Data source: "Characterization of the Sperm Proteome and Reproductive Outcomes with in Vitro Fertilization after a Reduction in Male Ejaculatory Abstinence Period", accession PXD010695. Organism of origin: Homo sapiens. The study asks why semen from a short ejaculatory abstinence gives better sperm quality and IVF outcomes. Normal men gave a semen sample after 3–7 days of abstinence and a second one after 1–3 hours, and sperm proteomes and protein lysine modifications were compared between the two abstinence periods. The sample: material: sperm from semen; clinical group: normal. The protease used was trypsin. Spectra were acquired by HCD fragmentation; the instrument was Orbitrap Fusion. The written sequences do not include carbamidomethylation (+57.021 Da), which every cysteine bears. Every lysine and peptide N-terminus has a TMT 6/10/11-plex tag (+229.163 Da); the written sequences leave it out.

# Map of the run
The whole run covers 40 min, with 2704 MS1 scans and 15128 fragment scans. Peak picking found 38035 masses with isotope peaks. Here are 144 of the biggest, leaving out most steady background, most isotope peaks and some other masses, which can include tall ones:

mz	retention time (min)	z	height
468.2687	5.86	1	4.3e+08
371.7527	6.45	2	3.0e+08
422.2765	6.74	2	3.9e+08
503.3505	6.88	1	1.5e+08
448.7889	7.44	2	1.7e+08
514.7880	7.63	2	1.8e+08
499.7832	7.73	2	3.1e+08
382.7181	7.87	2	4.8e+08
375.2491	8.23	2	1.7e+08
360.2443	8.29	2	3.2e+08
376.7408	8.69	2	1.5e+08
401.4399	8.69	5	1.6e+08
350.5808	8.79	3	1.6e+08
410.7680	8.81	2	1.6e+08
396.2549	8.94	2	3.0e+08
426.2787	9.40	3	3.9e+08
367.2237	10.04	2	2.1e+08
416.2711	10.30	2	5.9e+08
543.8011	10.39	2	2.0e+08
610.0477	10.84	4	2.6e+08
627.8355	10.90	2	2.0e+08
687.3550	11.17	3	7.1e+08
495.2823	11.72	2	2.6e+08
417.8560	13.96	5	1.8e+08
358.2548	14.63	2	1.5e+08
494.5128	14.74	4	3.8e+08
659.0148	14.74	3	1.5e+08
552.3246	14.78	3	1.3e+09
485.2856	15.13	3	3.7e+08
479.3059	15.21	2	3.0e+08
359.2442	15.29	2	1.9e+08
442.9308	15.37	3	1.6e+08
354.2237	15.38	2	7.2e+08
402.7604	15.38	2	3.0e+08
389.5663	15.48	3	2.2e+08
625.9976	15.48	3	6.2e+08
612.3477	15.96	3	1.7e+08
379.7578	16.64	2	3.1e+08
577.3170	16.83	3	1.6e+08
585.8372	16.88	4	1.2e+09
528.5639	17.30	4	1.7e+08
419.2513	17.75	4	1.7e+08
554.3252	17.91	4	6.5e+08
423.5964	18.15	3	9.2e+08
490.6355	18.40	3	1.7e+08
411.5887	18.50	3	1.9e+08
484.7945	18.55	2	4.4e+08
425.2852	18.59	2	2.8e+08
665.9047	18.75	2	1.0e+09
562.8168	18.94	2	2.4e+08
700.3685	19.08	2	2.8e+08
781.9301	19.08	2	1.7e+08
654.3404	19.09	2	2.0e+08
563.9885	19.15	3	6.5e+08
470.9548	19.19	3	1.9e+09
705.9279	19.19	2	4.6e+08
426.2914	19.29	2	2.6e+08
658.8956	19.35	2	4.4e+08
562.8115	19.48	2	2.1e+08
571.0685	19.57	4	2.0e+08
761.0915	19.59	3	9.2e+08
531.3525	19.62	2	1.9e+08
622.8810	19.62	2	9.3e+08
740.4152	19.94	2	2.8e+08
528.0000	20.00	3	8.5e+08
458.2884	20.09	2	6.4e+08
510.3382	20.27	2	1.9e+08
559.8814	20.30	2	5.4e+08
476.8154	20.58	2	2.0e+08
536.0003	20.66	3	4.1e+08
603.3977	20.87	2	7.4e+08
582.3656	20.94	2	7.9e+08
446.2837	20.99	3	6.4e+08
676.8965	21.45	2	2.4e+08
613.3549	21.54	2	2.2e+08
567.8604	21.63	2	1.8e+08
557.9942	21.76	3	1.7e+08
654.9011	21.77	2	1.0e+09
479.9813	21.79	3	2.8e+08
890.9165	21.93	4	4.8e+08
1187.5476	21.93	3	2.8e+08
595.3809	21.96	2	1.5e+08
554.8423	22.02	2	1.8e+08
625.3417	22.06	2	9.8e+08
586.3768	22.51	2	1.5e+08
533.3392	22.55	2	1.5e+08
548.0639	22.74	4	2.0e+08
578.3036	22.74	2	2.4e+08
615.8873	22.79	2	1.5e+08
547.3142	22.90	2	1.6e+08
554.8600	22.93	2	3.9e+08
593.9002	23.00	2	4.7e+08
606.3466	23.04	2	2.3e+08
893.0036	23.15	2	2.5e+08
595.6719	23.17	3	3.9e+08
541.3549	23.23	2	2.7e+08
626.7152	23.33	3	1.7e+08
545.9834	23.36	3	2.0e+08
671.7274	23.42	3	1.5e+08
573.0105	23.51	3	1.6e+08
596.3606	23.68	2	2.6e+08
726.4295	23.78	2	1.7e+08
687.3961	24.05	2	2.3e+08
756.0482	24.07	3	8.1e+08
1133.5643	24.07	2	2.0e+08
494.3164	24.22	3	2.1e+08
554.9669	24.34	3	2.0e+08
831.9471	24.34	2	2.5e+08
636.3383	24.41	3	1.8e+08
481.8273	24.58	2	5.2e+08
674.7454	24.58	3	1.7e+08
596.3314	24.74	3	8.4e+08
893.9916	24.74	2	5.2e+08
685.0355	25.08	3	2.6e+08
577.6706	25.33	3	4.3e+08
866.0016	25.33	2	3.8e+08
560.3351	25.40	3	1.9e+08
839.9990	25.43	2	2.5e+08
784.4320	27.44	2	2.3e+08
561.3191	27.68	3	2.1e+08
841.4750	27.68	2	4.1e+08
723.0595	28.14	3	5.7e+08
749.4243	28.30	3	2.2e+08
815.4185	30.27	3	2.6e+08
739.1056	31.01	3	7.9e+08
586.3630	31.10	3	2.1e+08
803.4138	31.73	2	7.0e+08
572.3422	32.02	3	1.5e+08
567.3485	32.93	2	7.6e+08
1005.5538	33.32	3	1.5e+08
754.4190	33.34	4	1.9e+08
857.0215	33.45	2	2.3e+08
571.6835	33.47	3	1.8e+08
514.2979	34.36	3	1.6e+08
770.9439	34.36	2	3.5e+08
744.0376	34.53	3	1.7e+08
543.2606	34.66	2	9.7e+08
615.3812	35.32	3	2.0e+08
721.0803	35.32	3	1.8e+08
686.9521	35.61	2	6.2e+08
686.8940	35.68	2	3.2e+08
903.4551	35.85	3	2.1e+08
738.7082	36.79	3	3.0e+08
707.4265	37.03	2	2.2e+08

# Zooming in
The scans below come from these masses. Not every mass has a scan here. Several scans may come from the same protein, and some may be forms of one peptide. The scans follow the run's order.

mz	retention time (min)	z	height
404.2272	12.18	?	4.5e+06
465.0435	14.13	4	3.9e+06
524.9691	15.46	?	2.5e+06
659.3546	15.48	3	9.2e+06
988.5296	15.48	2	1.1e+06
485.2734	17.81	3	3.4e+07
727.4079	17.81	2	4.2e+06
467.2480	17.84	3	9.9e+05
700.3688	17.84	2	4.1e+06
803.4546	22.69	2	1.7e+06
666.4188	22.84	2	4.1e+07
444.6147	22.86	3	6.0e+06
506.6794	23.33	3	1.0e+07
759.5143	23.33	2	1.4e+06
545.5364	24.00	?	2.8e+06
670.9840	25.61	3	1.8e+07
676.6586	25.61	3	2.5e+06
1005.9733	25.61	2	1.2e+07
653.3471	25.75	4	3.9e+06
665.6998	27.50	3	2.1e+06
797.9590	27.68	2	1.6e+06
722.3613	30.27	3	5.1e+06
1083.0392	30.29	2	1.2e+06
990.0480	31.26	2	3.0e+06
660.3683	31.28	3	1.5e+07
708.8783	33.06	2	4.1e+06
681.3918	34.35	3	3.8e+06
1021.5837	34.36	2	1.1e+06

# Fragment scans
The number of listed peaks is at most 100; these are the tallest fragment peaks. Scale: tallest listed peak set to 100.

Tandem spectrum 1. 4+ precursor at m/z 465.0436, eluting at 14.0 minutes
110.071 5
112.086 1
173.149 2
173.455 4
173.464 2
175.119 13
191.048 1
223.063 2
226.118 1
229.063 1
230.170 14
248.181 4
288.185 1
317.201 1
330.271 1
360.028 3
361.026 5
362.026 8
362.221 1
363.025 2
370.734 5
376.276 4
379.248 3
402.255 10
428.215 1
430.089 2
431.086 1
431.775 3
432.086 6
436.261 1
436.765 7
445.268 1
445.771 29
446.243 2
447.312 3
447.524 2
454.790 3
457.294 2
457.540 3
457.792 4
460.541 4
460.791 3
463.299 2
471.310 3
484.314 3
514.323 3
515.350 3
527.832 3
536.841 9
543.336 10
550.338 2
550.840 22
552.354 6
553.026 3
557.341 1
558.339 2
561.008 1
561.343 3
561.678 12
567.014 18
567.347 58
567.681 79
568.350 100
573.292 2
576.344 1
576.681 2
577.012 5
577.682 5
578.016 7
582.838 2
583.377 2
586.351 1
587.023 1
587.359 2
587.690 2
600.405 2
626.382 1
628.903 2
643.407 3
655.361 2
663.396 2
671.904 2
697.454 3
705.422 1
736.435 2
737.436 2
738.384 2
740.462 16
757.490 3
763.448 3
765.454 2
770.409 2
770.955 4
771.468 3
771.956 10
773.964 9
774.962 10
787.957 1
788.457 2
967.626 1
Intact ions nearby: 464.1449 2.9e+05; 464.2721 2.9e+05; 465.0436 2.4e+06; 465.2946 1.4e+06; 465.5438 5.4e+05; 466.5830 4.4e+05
Proposed peptide: SEKSPLPQKR
Estimated probability: 99%
Source protein: Dynein axonemal heavy chain 8 (DNAH8, Q96JB1)
Identified fragments: 445.771 = b4^2 | 550.840 = b6^2 | 740.462 = y4-NH3 | 230.170 = whole tag | 175.119 = y1 | 402.255 = b3^2 | 436.765 = b4-H2O^2 | 370.734 = y4-NH3^2 | 460.541 = p-H2O^4 | 484.314 = y6^2 | 471.310 = y8^3 | 379.248 = y4^2 | 757.490 = y4 | 697.454 = y8-H2O^2 | 460.791 = p-NH3^4 | 527.832 = y7^2 | 643.407 = y3-NH3 | 515.350 = y2-NH3 | 514.323 = y9^3 | 583.377 = internal PQK | 446.243 = b2 | 663.396 = b8^2 | 112.086 = R-NH3 immonium | 967.626 = y6 | 317.201 = b1

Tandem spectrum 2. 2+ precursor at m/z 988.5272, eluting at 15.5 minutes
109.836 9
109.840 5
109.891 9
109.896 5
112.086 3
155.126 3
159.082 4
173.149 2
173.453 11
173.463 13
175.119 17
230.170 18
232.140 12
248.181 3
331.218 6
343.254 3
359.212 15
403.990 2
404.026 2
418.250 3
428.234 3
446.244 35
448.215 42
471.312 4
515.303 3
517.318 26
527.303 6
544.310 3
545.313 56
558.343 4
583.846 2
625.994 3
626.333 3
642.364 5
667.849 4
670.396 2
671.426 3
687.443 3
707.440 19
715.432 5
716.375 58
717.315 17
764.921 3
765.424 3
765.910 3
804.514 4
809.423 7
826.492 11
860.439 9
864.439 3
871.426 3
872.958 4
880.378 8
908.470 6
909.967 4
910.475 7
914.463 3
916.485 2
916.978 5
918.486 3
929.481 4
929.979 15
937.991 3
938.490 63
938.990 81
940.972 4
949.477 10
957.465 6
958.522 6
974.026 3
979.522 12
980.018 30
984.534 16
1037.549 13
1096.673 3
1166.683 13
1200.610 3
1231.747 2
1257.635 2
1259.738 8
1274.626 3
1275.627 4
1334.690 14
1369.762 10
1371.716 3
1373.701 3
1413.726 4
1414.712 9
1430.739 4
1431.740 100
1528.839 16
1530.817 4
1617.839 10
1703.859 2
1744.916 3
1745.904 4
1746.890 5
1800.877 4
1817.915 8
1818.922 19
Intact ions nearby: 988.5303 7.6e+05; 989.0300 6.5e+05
Proposed peptide: ESVPPKYPGDSEGR
Estimated probability: 99%
Source protein: T-complex protein 11 homolog (TCP11, Q8WWU5)
Identified fragments: 1431.740 = y11 | 716.375 = y11^2 | 545.313 = b3 | 448.215 = y4 | 446.244 = b2 | 980.018 = p-NH3^2 | 517.318 = a3 | 230.170 = whole tag | 717.315 = y7 | 175.119 = y1 | 1528.839 = b10 | 359.212 = b1 | 1334.690 = y10 | 979.522 = p-H2O^2 | 232.140 = y2 | 1617.839 = y13 | 1414.712 = y11-NH3 | 880.378 = y8 | 1259.738 = b7 | 809.423 = y13^2 | 331.218 = a1 | 527.303 = b3-H2O | 642.364 = b4 | 715.432 = internal PPKY | 667.849 = y10^2 | 872.958 = b12^2 | 1413.726 = y11-H2O | 1745.904 = b12 13C | 1530.817 = y12 | 418.250 = a2 | 765.424 = b10^2 13C | 1096.673 = b6 | 1744.916 = b12 | 764.921 = b10^2 | 112.086 = R-NH3 immonium | 428.234 = b2-H2O | 765.910 = y12^2 | 864.439 = b12-NH3^2 | 1231.747 = a7

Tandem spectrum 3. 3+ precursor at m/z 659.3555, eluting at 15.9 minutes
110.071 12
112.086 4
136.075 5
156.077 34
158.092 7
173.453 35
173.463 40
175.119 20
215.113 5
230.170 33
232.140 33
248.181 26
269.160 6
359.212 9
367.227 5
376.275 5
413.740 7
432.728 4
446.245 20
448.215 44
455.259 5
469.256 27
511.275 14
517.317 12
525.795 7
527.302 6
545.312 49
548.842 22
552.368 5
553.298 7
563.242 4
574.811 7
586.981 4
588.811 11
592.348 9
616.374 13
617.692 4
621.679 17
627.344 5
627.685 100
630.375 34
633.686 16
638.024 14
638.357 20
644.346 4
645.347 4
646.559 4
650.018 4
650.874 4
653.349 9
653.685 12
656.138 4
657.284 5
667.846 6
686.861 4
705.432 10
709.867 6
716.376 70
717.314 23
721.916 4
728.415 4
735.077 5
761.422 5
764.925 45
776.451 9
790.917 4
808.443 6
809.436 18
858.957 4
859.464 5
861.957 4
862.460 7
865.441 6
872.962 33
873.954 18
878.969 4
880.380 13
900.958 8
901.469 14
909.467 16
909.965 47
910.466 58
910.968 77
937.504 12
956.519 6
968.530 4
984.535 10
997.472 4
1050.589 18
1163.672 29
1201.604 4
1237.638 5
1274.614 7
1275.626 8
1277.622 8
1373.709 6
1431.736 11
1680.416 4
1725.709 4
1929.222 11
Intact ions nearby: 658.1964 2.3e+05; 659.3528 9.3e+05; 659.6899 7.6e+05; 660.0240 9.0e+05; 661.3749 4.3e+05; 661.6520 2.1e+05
The same neutral mass as scan 2, in a different charge state and at about the same time. Recurring here: that scan's y1, y2, y4, y7, y8, y10^2, y11 and y11^2.
Proposed peptide: ESVPPKYPGDSEGR
Estimated probability: 99%
Source protein: T-complex protein 11 homolog (TCP11, Q8WWU5)
Identified fragments: 716.376 = y11^2 | 545.312 = b3 | 764.925 = b10^2 | 448.215 = y4 | 630.375 = b7^2 | 872.962 = b12^2 | 232.140 = y2 | 230.170 = whole tag | 717.314 = y7 | 548.842 = b6^2 | 446.245 = b2 | 175.119 = y1 | 901.469 = b13^2 | 880.380 = y8 | 517.317 = a3 | 653.685 = p-NH3^3 | 1431.736 = y11 | 359.212 = b1 | 653.349 = p-H2O^3 | 158.092 = y1-NH3 | 527.302 = b3-H2O | 667.846 = y10^2 | 808.443 = b11^2 | 136.075 = Y immonium | 215.113 = y2-NH3 | 552.368 = internal PPK | 1237.638 = y9 | 112.086 = R-NH3 immonium | 563.242 = y5

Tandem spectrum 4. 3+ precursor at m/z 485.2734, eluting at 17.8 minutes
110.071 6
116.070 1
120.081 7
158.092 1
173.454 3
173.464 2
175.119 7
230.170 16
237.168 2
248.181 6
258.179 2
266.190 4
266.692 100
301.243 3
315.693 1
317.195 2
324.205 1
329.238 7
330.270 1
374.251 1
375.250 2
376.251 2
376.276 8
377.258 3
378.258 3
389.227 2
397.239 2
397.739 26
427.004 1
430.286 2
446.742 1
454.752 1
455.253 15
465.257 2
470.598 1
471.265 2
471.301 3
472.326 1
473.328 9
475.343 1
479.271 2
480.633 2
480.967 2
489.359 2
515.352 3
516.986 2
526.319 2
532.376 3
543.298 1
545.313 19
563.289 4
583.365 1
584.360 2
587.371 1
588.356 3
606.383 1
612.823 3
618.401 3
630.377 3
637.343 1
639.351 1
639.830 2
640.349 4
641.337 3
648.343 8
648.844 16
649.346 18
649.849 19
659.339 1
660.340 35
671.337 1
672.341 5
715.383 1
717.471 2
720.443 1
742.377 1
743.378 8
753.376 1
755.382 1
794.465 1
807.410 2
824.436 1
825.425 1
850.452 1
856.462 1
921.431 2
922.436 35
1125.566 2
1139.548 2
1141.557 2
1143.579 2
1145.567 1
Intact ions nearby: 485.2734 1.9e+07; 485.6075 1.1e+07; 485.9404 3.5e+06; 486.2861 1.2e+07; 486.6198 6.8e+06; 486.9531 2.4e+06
Proposed peptide: VTDDFDKR
Estimated probability: 99%
Source protein: Dynein axonemal heavy chain 8 (DNAH8, Q96JB1)
Identified fragments: 266.692 = y2^2 | 660.340 = b4 | 922.436 = b6 | 397.739 = y4^2 | 545.313 = b3 | 230.170 = whole tag | 455.253 = y5^2 | 175.119 = y1 | 120.081 = F immonium | 329.238 = b1 | 640.349 = b7^2 | 563.289 = y7^2 | 630.377 = y3-NH3 | 301.243 = a1 | 515.352 = y2-NH3 | 532.376 = y2 | 430.286 = b2 | 807.410 = b5 | 479.271 = p-H2O^3 | 389.227 = y4-NH3^2 | 258.179 = y2-NH3^2 | 1125.566 = y7 | 315.693 = y3-NH3^2 | 324.205 = y3^2 | 794.465 = y4 | 158.092 = y1-NH3 | 446.742 = y5-NH3^2

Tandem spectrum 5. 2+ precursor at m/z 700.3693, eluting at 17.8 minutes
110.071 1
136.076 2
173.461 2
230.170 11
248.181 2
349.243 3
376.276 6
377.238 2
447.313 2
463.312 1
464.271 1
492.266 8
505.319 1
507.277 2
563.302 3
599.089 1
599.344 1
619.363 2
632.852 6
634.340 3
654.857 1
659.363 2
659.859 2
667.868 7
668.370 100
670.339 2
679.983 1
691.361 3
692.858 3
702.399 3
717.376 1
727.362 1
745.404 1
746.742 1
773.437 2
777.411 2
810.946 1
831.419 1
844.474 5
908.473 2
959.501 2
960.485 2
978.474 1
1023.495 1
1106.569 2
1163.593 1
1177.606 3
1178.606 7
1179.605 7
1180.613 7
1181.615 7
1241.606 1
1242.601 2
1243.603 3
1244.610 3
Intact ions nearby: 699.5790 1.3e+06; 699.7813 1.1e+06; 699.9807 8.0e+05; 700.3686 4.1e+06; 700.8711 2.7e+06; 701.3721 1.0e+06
Proposed peptide: FDAAM(+15.99)NEK
Estimated probability: 90%
Source protein: Dynein axonemal heavy chain 8 (DNAH8, Q96JB1)
Identified fragments: 668.370 = p-CH4SO^2 | 230.170 = whole tag | 492.266 = b2 | 376.276 = y1 | 844.474 = y6-CH4SO | 691.361 = p-H2O^2 | 634.340 = b4 | 349.243 = a1 | 702.399 = y4-CH4SO | 563.302 = b3 | 377.238 = b1 | 959.501 = y7-CH4SO | 619.363 = y3 | 773.437 = y5-CH4SO | 908.473 = y6 | 464.271 = a2 | 505.319 = y2 | 717.376 = b5-CH4SO | 1023.495 = y7 | 831.419 = b6-CH4SO

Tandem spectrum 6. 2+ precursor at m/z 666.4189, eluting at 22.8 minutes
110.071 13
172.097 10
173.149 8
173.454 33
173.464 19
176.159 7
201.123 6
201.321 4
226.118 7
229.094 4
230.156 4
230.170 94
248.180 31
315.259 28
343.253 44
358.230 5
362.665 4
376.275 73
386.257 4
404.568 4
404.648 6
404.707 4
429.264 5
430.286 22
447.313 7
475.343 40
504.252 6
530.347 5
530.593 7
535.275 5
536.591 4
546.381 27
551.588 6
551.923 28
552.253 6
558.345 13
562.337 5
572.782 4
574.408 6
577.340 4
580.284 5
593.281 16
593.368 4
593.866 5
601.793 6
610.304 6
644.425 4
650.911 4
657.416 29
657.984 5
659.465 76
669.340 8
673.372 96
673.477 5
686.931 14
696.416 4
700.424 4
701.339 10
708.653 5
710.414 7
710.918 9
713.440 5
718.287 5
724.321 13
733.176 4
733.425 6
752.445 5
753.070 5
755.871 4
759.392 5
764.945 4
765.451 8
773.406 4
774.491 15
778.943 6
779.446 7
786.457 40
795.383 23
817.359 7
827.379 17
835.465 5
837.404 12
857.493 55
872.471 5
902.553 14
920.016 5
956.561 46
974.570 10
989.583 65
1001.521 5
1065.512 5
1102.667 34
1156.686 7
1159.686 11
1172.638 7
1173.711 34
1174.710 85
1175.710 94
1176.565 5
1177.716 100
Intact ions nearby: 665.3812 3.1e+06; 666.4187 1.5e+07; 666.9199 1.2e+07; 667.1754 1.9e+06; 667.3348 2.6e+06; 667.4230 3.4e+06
Proposed peptide: LSQDLAVK
Estimated probability: 99%
Source protein: Dynein axonemal heavy chain 8 (DNAH8, Q96JB1)
Identified fragments: 673.372 = b4 | 230.170 = whole tag | 659.465 = y4 | 376.275 = y1 | 989.583 = y7 | 857.493 = b6 | 956.561 = b7 | 343.253 = b1 | 475.343 = y2 | 786.457 = b5 | 657.416 = p-H2O^2 | 315.259 = a1 | 546.381 = y3 | 430.286 = b2 | 774.491 = y5 | 902.553 = y6 | 558.345 = b3 | 530.347 = a3

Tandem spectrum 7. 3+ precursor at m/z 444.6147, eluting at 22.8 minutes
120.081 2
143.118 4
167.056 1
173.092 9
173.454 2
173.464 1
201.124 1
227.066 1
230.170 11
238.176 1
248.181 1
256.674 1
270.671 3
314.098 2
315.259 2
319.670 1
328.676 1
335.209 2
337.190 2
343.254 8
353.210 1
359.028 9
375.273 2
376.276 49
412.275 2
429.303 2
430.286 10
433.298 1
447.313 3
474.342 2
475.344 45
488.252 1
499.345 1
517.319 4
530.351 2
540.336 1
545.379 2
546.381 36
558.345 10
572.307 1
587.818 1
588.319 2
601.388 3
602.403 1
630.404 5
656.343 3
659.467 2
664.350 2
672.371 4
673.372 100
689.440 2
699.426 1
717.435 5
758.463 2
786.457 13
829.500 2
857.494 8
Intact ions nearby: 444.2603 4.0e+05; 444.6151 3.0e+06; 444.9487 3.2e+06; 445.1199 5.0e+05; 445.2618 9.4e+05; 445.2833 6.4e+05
Same neutral mass as scan 6, at another charge and at about the same time. Recurring here: scan 6's b3, b4, b5, b6, y1, y2, y3 and y4.
Proposed peptide: LSQDLAVK
Estimated probability: 99%
Source protein: Dynein axonemal heavy chain 8 (DNAH8, Q96JB1)
Identified fragments: 673.372 = b4 | 376.276 = y1 | 475.344 = y2 | 546.381 = y3 | 786.457 = b5 | 230.170 = whole tag | 430.286 = b2 | 558.345 = b3 | 343.254 = b1 | 857.494 = b6 | 656.343 = b4-NH3 | 315.259 = a1 | 412.275 = b2-H2O | 659.467 = y4 | 829.500 = a6 | 530.351 = a3 | 758.463 = a5 | 540.336 = b3-H2O | 238.176 = y2^2

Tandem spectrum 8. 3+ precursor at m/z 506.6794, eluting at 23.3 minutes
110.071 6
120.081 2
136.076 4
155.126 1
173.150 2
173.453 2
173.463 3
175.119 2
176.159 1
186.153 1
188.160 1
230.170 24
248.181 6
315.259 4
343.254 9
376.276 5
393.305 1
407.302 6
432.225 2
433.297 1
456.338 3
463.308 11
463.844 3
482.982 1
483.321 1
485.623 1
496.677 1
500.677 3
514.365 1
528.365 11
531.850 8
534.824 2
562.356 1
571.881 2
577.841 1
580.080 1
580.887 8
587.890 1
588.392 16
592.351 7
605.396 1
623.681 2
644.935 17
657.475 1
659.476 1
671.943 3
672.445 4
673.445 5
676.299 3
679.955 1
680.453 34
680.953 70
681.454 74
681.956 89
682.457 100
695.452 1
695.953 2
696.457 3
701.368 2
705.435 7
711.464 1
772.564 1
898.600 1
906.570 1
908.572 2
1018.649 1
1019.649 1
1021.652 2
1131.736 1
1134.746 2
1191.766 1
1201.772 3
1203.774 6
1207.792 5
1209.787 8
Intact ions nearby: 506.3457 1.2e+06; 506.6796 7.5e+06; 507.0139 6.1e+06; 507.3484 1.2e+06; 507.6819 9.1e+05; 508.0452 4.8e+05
Proposed peptide: LLKLESK
Estimated probability: 98%
Source protein: Dynein axonemal heavy chain 8 (DNAH8, Q96JB1) (or a close relative)
Identified fragments: 230.170 = whole tag | 588.392 = y6^2 | 463.308 = y2 | 528.365 = b5^2 | 343.254 = b1 | 531.850 = y5^2 | 705.435 = y4 | 592.351 = y3 | 407.302 = b3^2 | 376.276 = y1 | 315.259 = a1 | 456.338 = b2 | 463.844 = b4^2 | 500.677 = p-H2O^3 | 571.881 = b6^2

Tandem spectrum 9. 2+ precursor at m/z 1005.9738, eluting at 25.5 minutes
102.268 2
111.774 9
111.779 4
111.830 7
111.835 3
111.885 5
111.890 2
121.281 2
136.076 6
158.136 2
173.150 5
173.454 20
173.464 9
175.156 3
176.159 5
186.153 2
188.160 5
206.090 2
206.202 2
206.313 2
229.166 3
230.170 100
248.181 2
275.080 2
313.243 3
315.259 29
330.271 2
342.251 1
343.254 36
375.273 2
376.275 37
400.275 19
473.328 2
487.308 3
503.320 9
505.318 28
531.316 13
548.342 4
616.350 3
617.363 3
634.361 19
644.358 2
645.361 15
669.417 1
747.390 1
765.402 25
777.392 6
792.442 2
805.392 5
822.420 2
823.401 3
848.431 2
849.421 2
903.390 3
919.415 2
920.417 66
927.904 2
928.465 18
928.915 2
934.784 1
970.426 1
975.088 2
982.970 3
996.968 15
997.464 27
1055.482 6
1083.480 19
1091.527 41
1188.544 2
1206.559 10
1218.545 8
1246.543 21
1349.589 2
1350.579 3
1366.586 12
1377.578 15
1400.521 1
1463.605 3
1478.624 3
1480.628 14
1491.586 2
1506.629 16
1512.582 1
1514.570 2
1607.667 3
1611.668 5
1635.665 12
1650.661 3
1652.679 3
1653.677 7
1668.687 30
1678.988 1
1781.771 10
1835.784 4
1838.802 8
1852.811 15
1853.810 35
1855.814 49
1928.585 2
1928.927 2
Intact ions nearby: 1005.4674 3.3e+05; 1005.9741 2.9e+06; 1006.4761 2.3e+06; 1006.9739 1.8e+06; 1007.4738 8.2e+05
Proposed peptide: IGMNCDYYMEEK
Estimated probability: 99%
Source protein: T-complex protein 11 homolog (TCP11, Q8WWU5)
Identified fragments: 230.170 = whole tag | 920.417 = b6 | 1091.527 = y6 | 376.275 = y1 | 343.254 = b1 | 1668.687 = y11 | 315.259 = a1 | 505.318 = y2 | 997.464 = p-NH3^2 | 765.402 = y4 | 1246.543 = b8 | 634.361 = y3 | 1083.480 = b7 | 400.275 = b2 | 928.465 = y5 | 1506.629 = b10 | 996.968 = p-H2O^2 | 645.361 = b4 | 1377.578 = b9 | 1480.628 = y9 | 531.316 = b3 | 1366.586 = y8 | 1635.665 = b11 | 1206.559 = y7 | 503.320 = a3 | 1218.545 = a8 | 777.392 = a5 | 1055.482 = a7 | 136.076 = Y immonium | 805.392 = b5 | 1611.668 = y10 | 617.363 = a4 | 616.350 = y3-H2O | 1478.624 = a10 | 1463.605 = y9-NH3 | 1607.667 = a11 | 903.390 = b6-NH3 | 487.308 = y2-H2O | 1188.544 = y7-H2O | 1349.589 = a9 | 275.080 = internal NC | 747.390 = y4-H2O

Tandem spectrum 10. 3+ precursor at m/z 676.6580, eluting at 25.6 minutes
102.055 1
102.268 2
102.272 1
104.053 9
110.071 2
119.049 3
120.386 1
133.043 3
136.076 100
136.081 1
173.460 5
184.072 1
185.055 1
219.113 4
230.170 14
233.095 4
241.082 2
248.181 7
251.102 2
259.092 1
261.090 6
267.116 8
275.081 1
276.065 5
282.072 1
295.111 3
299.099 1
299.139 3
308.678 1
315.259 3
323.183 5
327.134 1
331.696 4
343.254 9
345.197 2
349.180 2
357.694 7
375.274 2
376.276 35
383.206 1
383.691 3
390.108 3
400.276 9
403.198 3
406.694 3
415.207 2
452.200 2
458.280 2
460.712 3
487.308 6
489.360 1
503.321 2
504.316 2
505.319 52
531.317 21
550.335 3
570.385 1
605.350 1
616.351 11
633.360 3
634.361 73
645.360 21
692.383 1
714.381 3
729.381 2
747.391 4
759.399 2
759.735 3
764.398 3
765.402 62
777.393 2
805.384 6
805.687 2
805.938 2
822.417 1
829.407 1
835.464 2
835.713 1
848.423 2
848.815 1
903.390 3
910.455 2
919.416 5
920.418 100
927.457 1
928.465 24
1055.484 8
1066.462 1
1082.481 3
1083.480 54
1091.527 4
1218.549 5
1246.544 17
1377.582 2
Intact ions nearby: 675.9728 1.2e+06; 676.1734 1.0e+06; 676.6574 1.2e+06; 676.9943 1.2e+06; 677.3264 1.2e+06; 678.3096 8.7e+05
Proposed peptide: IGMNCDYYM(+15.99)EEK isolated at M+1
Estimated probability: 90%
Source protein: T-complex protein 11 homolog (TCP11, Q8WWU5)
Identified fragments: 920.418 = b6 | 136.076 = Y immonium | 634.361 = y3 | 1083.480 = b7 | 505.319 = y2 | 376.276 = y1 | 645.360 = b4 | 531.317 = b3 | 1246.544 = b8 | 230.170 = whole tag | 616.351 = y3-H2O | 400.276 = b2 | 104.053 = M immonium | 343.254 = b1 | 1055.484 = a7 | 805.384 = b5 | 487.308 = y2-H2O | 276.065 = internal CD | 1218.549 = a8 | 299.139 = internal YY-CO | 390.108 = internal NCD | 133.043 = C(cam) immonium | 903.390 = b6-NH3 | 315.259 = a1 | 241.082 = internal EE-H2O | 503.321 = a3 | 777.393 = a5 | 275.081 = internal NC | 102.055 = E immonium | 308.678 = y3-H2O^2 | 259.092 = internal EE | 1066.462 = b7-NH3 | 327.134 = internal YY

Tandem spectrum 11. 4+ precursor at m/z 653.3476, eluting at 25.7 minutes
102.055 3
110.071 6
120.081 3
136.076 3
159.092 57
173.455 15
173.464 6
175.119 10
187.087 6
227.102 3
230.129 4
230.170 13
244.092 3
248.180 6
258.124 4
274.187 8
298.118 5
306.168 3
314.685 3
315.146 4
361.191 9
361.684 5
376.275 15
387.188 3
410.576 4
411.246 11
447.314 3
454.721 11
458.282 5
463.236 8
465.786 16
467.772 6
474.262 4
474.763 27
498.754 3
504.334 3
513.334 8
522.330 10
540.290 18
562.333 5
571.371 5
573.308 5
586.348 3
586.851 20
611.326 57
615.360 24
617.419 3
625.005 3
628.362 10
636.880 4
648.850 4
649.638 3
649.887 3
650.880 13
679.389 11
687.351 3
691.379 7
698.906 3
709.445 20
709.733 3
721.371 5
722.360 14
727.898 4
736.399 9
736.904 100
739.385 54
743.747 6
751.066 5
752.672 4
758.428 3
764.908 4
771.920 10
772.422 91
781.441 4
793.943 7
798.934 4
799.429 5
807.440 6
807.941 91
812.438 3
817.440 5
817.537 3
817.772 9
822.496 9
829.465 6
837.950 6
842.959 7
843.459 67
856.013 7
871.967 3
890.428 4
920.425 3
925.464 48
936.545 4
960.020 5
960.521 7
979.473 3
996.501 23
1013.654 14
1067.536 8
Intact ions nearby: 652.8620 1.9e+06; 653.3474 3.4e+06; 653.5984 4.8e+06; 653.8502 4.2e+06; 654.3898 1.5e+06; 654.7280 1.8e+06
Proposed peptide: LDKDLEGAGDAAAWQAEHVR
Estimated probability: 99%
Source protein: Protein adenylyltransferase SelO, mitochondrial (SELENOO, Q9BVL4)
Identified fragments: 736.904 = b10^2 | 807.941 = b12^2 | 772.422 = b11^2 | 843.459 = b13^2 | 611.326 = y5 | 159.092 = W immonium | 739.385 = y6 | 925.464 = y7 | 615.360 = b7^2 | 996.501 = y8 | 586.851 = b6^2 | 540.290 = y4 | 465.786 = b4^2 | 722.360 = y6-NH3 | 650.880 = b8^2 | 230.170 = whole tag | 411.246 = y3 | 679.389 = b9^2 | 454.721 = y7-NH3^2 | 522.330 = b5^2 | 175.119 = y1 | 361.191 = y6-H2O^2 | 1067.536 = y9 | 274.187 = y2 | 463.236 = y7^2 | 110.071 = H immonium | 721.371 = y6-H2O | 361.684 = y6-NH3^2 | 799.429 = b12-NH3^2 | 458.282 = b2 | 648.850 = p-H2O^4 | 258.124 = internal AW | 230.129 = internal AW-CO | 315.146 = internal WQ | 798.934 = b12-H2O^2 | 727.898 = b10-H2O^2 | 979.473 = y8-NH3 | 244.092 = internal AGD | 306.168 = y5^2 | 102.055 = E immonium | 498.754 = y8^2

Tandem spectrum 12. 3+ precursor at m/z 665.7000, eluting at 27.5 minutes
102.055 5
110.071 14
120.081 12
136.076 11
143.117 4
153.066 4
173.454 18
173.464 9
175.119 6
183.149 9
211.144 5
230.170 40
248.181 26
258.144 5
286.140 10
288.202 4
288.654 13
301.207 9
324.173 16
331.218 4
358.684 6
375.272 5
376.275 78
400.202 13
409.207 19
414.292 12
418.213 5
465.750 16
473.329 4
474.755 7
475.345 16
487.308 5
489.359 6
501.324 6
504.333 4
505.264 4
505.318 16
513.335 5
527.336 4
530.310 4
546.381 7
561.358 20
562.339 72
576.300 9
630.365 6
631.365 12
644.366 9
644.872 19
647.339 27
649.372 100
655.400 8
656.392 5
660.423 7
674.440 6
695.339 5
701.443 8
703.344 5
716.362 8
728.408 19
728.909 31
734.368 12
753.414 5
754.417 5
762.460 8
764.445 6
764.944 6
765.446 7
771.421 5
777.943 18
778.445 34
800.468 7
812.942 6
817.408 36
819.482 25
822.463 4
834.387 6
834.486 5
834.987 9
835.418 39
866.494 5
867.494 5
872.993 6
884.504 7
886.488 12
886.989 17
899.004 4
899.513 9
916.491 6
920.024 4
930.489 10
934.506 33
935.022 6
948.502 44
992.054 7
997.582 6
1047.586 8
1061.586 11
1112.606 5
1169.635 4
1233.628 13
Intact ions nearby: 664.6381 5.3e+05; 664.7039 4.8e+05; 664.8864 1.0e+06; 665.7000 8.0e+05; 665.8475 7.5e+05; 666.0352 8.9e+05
Proposed peptide: M(+15.99)QAASTLIDGLSGEK
Estimated probability: 99%
Source protein: Dynein axonemal heavy chain 8 (DNAH8, Q96JB1)
Identified fragments: 649.372 = y4 | 376.275 = y1 | 562.339 = y3 | 948.502 = b7 | 230.170 = whole tag | 835.418 = b6 | 817.408 = b6-H2O | 934.506 = y7 | 647.339 = b4 | 819.482 = y6 | 505.318 = y2 | 1233.628 = b10 | 734.368 = b5 | 631.365 = y10^2 | 1061.586 = b8 | 930.489 = b7-H2O | 286.140 = internal IDG | 644.366 = p-CH4SO^3 | 576.300 = b3 | 762.460 = y5 | 716.362 = b5-H2O | 1047.586 = y8 | 884.504 = b7-CH4SO | 997.582 = b8-CH4SO | 916.491 = y7-H2O | 771.421 = b6-CH4SO | 102.055 = E immonium | 258.144 = internal GLS | 487.308 = y2-H2O | 1169.635 = b10-CH4SO | 505.264 = b2

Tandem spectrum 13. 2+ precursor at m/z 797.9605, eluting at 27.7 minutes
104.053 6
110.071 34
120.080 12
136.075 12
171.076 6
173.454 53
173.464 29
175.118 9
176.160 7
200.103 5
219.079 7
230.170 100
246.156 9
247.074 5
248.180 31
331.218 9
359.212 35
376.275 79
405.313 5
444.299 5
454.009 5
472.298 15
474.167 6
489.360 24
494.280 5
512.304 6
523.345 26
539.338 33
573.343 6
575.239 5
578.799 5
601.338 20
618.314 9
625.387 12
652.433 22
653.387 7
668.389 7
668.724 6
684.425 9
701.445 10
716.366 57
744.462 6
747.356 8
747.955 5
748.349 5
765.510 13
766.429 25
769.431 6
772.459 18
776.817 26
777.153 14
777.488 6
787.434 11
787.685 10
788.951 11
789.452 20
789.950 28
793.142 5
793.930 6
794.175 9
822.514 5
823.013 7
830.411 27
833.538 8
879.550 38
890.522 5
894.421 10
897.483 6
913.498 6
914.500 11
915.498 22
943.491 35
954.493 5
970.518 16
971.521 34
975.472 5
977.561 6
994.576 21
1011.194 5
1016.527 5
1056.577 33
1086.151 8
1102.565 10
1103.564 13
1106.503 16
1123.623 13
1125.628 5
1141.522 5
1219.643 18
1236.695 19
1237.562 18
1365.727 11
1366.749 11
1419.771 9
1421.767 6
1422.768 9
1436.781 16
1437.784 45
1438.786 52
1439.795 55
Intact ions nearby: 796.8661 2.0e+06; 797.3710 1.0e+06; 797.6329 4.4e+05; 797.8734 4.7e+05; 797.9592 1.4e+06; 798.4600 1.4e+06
Proposed peptide: ELEDNLLYK
Estimated probability: 99%
Source protein: Dynein axonemal heavy chain 8 (DNAH8, Q96JB1)
Identified fragments: 230.170 = whole tag | 376.275 = y1 | 716.366 = b4 | 879.550 = y5 | 359.212 = b1 | 943.491 = b6 | 1056.577 = b7 | 539.338 = y2 | 789.950 = p-NH3^2 13C | 830.411 = b5 | 915.498 = a6 | 994.576 = y6 | 601.338 = b3 | 789.452 = p-NH3^2 | 1236.695 = y8 | 1219.643 = b8 | 472.298 = b2 | 1123.623 = y7 | 765.510 = y4 | 136.075 = Y immonium | 788.951 = p-H2O^2 | 331.218 = a1 | 573.343 = a3 | 977.561 = y6-NH3 | 444.299 = a2

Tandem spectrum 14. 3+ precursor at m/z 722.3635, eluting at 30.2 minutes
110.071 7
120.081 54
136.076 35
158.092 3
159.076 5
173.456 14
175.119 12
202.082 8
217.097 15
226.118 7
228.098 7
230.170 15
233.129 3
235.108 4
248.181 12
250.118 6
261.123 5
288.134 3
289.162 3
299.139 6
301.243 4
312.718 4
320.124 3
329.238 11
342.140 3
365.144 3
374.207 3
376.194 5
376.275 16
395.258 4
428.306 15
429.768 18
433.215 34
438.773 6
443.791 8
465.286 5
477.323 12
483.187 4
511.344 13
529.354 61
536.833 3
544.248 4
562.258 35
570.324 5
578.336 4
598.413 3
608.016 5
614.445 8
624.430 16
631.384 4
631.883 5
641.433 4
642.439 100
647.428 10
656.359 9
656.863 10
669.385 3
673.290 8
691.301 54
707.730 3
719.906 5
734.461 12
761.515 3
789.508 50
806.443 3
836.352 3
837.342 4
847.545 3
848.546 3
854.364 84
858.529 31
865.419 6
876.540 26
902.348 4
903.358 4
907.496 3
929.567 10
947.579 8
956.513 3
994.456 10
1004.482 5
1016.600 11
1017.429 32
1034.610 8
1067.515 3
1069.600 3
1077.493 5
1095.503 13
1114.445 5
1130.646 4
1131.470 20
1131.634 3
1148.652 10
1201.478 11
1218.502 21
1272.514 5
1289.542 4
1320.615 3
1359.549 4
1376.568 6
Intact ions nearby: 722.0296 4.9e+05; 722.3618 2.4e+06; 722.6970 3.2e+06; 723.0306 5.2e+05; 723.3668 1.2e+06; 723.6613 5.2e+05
Proposed peptide: VVTIFSASNYYEEGSNR
Estimated probability: 99%
Source protein: Serine/threonine-protein phosphatase with EF-hands 1 (PPEF1, O14829)
Identified fragments: 642.439 = b4 | 854.364 = y7 | 529.354 = b3 | 120.081 = F immonium | 691.301 = y6 | 789.508 = b5 | 136.076 = Y immonium | 562.258 = y5 | 433.215 = y4 | 1017.429 = y8 | 858.529 = b6-H2O | 876.540 = b6 | 1218.502 = y10 | 1131.470 = y9 | 624.430 = b4-H2O | 230.170 = whole tag | 217.097 = internal FS-H2O | 428.306 = b2 | 511.344 = b3-H2O | 175.119 = y1 | 1201.478 = y10-NH3 | 1016.600 = b8-H2O | 329.238 = b1 | 1148.652 = b9 | 929.567 = b7-H2O | 1034.610 = b8 | 614.445 = a4 | 947.579 = b7 | 202.082 = internal SN | 673.290 = y6-H2O | 1376.568 = y12 | 1114.445 = y9-NH3 | 1272.514 = y11-NH3 | 159.076 = internal SA | 376.194 = y3 | 1289.542 = y11 | 1359.549 = y12-NH3 | 837.342 = y7-NH3 | 235.108 = internal FS | 544.248 = y5-H2O | 301.243 = a1 | 1130.646 = b9-H2O | 158.092 = y1-NH3 | 761.515 = a5 | 836.352 = y7-H2O | 289.162 = y2 | 848.546 = a6 | 365.144 = internal SNY | 1131.634 = b9-NH3

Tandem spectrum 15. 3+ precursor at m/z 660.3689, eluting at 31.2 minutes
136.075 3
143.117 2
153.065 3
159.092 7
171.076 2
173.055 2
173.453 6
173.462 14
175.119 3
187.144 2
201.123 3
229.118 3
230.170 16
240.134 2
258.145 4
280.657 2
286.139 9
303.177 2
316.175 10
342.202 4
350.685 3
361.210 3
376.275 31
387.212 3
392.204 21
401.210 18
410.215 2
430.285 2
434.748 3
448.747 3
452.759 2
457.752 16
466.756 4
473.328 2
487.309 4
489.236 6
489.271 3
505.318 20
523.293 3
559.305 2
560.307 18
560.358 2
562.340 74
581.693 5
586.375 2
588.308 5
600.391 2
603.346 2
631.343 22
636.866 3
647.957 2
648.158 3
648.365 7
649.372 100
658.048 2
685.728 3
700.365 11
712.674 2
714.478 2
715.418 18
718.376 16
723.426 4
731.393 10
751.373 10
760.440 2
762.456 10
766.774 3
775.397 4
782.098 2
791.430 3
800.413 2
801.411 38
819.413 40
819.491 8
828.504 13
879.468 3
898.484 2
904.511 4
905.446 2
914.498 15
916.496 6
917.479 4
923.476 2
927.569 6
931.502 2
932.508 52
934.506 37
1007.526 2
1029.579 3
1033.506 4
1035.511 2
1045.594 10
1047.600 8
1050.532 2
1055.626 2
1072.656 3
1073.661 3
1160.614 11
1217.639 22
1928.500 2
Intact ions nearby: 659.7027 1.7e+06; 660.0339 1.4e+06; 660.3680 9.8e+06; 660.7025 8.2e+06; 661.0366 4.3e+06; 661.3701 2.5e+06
Relative to scan 12, the neutral mass is about 15.99 Da lighter. Recurring here: that scan's y1, y2, y3, y4, y5 and y7. Moved by the same mass: scan 12's b2 to 489.271, b3 to 560.307, b4 to 631.343, b5 to 718.376, b7 to 932.508.
Proposed peptide: MQAASTLIDGLSGEK
Estimated probability: 99%
Source protein: Dynein axonemal heavy chain 8 (DNAH8, Q96JB1)
Identified fragments: 649.372 = y4 | 562.340 = y3 | 932.508 = b7 | 801.411 = b6-H2O | 934.506 = y7 | 376.275 = y1 | 631.343 = b4 | 1217.639 = b10 | 505.318 = y2 | 560.307 = b3 | 718.376 = b5 | 230.170 = whole tag | 914.498 = b7-H2O | 700.365 = b5-H2O | 1160.614 = b9 | 1045.594 = b8 | 762.456 = y5 | 286.139 = internal IDG | 916.496 = y7-H2O | 904.511 = a7 | 258.145 = internal GLS | 342.202 = internal LID | 917.479 = y7-NH3 | 487.309 = y2-H2O | 229.118 = internal ID | 201.123 = internal LS | 489.271 = b2 | 1029.579 = y8-H2O | 361.210 = b1 | 173.055 = internal DG | 603.346 = a4 | 240.134 = internal GLS-H2O

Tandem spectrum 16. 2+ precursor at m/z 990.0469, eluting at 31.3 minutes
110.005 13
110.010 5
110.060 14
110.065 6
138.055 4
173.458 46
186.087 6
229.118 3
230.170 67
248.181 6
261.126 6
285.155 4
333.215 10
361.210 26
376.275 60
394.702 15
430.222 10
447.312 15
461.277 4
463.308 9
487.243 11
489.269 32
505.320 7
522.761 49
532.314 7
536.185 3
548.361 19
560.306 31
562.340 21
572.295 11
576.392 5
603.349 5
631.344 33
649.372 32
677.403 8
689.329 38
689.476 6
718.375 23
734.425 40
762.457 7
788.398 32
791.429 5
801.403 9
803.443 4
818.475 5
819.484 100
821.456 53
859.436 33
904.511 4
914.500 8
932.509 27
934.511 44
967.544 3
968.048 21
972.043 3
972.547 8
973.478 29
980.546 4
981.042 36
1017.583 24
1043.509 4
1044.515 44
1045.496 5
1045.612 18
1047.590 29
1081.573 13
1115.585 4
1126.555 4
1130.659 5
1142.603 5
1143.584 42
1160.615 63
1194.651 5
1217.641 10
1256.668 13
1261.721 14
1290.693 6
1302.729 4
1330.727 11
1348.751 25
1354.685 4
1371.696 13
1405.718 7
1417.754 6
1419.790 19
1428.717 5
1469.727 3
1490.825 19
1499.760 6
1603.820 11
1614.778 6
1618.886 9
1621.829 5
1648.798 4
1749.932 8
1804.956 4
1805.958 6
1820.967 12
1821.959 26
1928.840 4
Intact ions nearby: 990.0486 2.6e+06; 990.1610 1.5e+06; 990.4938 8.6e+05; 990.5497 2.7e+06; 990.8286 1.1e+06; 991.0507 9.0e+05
The same neutral mass as scan 15, in a different charge state and at about the same time. Shared peaks include that scan's b9, b10, y1, y2, y3, y4, y5 and y7.
Proposed peptide: MQAASTLIDGLSGEK
Estimated probability: 99%
Source protein: Dynein axonemal heavy chain 8 (DNAH8, Q96JB1)
Identified fragments: 819.484 = y6 | 230.170 = whole tag | 1160.615 = b9 | 376.275 = y1 | 934.511 = y7 | 1143.584 = b9-NH3 | 981.042 = p-H2O^2 | 631.344 = b4 | 649.372 = y4 | 489.269 = b2 | 560.306 = b3 | 1047.590 = y8 | 932.509 = b7 | 361.210 = b1 | 1348.751 = y11 | 718.375 = b5 | 562.340 = y3 | 1490.825 = y13 | 1419.790 = y12 | 1261.721 = y10 | 1603.820 = b14 | 1330.727 = b11 | 333.215 = a1 | 1217.641 = b10 | 1618.886 = y14 | 914.500 = b7-H2O | 532.314 = a3 | 762.457 = y5 | 505.320 = y2 | 1417.754 = b12 | 603.349 = a4 | 1142.603 = b9-H2O | 461.277 = a2 | 904.511 = a7 | 1302.729 = a11 | 229.118 = internal ID

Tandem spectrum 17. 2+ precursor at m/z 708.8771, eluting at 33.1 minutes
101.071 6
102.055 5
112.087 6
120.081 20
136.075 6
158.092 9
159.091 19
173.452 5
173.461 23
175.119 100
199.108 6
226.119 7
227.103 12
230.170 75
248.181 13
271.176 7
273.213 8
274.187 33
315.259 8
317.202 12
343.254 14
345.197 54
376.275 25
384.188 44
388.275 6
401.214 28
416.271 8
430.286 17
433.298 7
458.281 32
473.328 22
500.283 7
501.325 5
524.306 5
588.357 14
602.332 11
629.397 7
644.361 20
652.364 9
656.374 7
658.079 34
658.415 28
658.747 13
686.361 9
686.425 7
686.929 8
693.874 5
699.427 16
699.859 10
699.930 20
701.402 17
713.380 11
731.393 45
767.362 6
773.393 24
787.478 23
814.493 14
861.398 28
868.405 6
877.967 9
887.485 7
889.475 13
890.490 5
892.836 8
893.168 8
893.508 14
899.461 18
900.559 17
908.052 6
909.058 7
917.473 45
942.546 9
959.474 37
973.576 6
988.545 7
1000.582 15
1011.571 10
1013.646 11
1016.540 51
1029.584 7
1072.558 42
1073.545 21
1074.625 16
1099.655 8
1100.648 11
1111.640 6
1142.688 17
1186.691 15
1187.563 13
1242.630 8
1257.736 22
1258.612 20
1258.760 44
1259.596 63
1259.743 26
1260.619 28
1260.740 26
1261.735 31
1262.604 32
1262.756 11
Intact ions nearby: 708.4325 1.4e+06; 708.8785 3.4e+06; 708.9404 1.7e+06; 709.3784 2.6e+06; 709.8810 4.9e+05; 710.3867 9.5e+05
Proposed peptide: DIWSWVPER
Estimated probability: 99%
Source protein: TBC1 domain family member 24 (TBC1D24, Q9ULP9)
Identified fragments: 175.119 = y1 | 230.170 = whole tag | 345.197 = b1 | 1016.540 = b6 | 731.393 = b4 | 917.473 = b5 | 384.188 = y3-NH3 | 1072.558 = y8 | 959.474 = y7 | 458.281 = b2 | 401.214 = y3 | 773.393 = y6 | 644.361 = b3 | 159.091 = W immonium | 899.461 = b5-H2O | 430.286 = a2 | 889.475 = a5 | 317.202 = a1 | 713.380 = b4-H2O | 686.361 = y5 | 158.092 = y1-NH3 | 1242.630 = b8 | 988.545 = a6 | 500.283 = y4 | 112.087 = R-NH3 immonium | 102.055 = E immonium
Likely also present: LTTLELLEVR/2 at m/z 708.44, with 274.187 = y2 | 629.397 = y5 | 787.478 = b5 | 900.559 = b6 | 1013.646 = b7 | 1142.688 = b8

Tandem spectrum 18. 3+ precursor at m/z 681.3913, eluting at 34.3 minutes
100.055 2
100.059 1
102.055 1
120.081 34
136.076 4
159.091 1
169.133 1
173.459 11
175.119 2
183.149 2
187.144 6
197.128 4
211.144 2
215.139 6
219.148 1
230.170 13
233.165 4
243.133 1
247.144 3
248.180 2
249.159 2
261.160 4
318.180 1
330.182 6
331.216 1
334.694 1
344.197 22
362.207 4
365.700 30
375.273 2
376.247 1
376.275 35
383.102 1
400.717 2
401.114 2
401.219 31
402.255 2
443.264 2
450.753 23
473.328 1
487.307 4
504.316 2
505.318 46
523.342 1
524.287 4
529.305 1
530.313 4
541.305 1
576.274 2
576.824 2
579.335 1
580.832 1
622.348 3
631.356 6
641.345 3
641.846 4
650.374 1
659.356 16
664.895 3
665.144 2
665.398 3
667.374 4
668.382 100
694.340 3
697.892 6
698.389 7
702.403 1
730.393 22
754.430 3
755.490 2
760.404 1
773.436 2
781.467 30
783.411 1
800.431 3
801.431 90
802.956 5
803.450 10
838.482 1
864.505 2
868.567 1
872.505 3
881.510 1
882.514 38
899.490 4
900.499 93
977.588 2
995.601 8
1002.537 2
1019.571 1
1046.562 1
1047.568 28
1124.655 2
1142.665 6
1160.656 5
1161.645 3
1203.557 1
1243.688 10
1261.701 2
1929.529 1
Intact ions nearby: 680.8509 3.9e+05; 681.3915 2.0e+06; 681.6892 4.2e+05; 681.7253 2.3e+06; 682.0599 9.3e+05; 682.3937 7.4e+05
Proposed peptide: TAQEAAVFLTLYEK
Estimated probability: 99%
Source protein: Dynein axonemal heavy chain 8 (DNAH8, Q96JB1)
Identified fragments: 668.382 = y3 | 900.499 = b7 | 801.431 = b6 | 505.318 = y2 | 882.514 = y5 | 376.275 = y1 | 120.081 = F immonium | 781.467 = y4 | 1047.568 = b8 | 344.197 = internal FLT-H2O | 730.393 = b5 | 659.356 = b4 | 230.170 = whole tag | 1243.688 = b10-H2O | 995.601 = y6 | 1142.665 = y7 | 187.144 = internal LT-CO | 215.139 = internal LT | 1160.656 = b9 | 530.313 = b3 | 233.165 = internal FL-CO | 136.076 = Y immonium | 487.307 = y2-H2O | 362.207 = internal FLT | 261.160 = internal FL | 197.128 = internal LT-H2O | 641.345 = b4-H2O | 872.505 = a7 | 247.144 = internal VF | 864.505 = y5-H2O | 1261.701 = b10 | 773.436 = a6 | 402.255 = b2 | 977.588 = y6-H2O | 1124.655 = y7-H2O | 318.180 = internal AVF | 650.374 = y3-H2O | 702.403 = a5 | 219.148 = internal VF-CO | 1019.571 = a8 | 102.055 = E immonium | 334.694 = y3^2 | 331.216 = b1

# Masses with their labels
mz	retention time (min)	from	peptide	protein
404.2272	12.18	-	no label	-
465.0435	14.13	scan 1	SEKSPLPQKR	DNAH8
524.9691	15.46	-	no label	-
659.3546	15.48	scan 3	ESVPPKYPGDSEGR	TCP11
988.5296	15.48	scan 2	ESVPPKYPGDSEGR	TCP11
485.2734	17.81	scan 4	VTDDFDKR	DNAH8
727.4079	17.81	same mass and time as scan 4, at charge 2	VTDDFDKR	DNAH8
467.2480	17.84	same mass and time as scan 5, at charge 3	FDAAM(+15.99)NEK	DNAH8
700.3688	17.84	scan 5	FDAAM(+15.99)NEK	DNAH8
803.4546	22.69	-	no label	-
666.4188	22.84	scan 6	LSQDLAVK	DNAH8
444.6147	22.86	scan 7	LSQDLAVK	DNAH8
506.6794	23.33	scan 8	LLKLESK	DNAH8 (or a close relative)
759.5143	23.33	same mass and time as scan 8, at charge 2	LLKLESK	DNAH8 (or a close relative)
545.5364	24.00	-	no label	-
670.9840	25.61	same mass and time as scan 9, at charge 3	IGMNCDYYMEEK	TCP11
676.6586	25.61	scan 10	IGMNCDYYM(+15.99)EEK isolated at M+1	TCP11
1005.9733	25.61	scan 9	IGMNCDYYMEEK	TCP11
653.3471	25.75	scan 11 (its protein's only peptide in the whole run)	LDKDLEGAGDAAAWQAEHVR	SELENOO (rests on one peptide)
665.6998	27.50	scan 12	M(+15.99)QAASTLIDGLSGEK	DNAH8
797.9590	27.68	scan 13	ELEDNLLYK	DNAH8
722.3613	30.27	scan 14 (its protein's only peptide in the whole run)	VVTIFSASNYYEEGSNR	PPEF1 (rests on one peptide)
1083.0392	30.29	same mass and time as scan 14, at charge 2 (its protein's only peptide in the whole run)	VVTIFSASNYYEEGSNR	PPEF1 (rests on one peptide)
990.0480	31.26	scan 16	MQAASTLIDGLSGEK	DNAH8
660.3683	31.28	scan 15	MQAASTLIDGLSGEK	DNAH8
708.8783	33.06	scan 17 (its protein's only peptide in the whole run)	DIWSWVPER	TBC1D24 (rests on one peptide)
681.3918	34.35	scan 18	TAQEAAVFLTLYEK	DNAH8
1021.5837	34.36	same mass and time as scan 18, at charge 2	TAQEAAVFLTLYEK	DNAH8

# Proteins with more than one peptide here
- Scans 1, 4, 5, 6, 7, 8, 12, 13, 15, 16 and 18: 8 peptides of Dynein axonemal heavy chain 8 (DNAH8, Q96JB1). These scans cover residues 629-635, 2283-2296, 3084-3091, 3329-3336, 3350-3364, 3624-3632, 3723-3732 and 4120-4127 of its 4490 residues. 1 of the peptides could also come from a close relative.
- Scans 2, 3, 9 and 10: 2 peptides of T-complex protein 11 homolog (TCP11, Q8WWU5). These scans cover residues 6-19 and 62-73 of its 503 residues.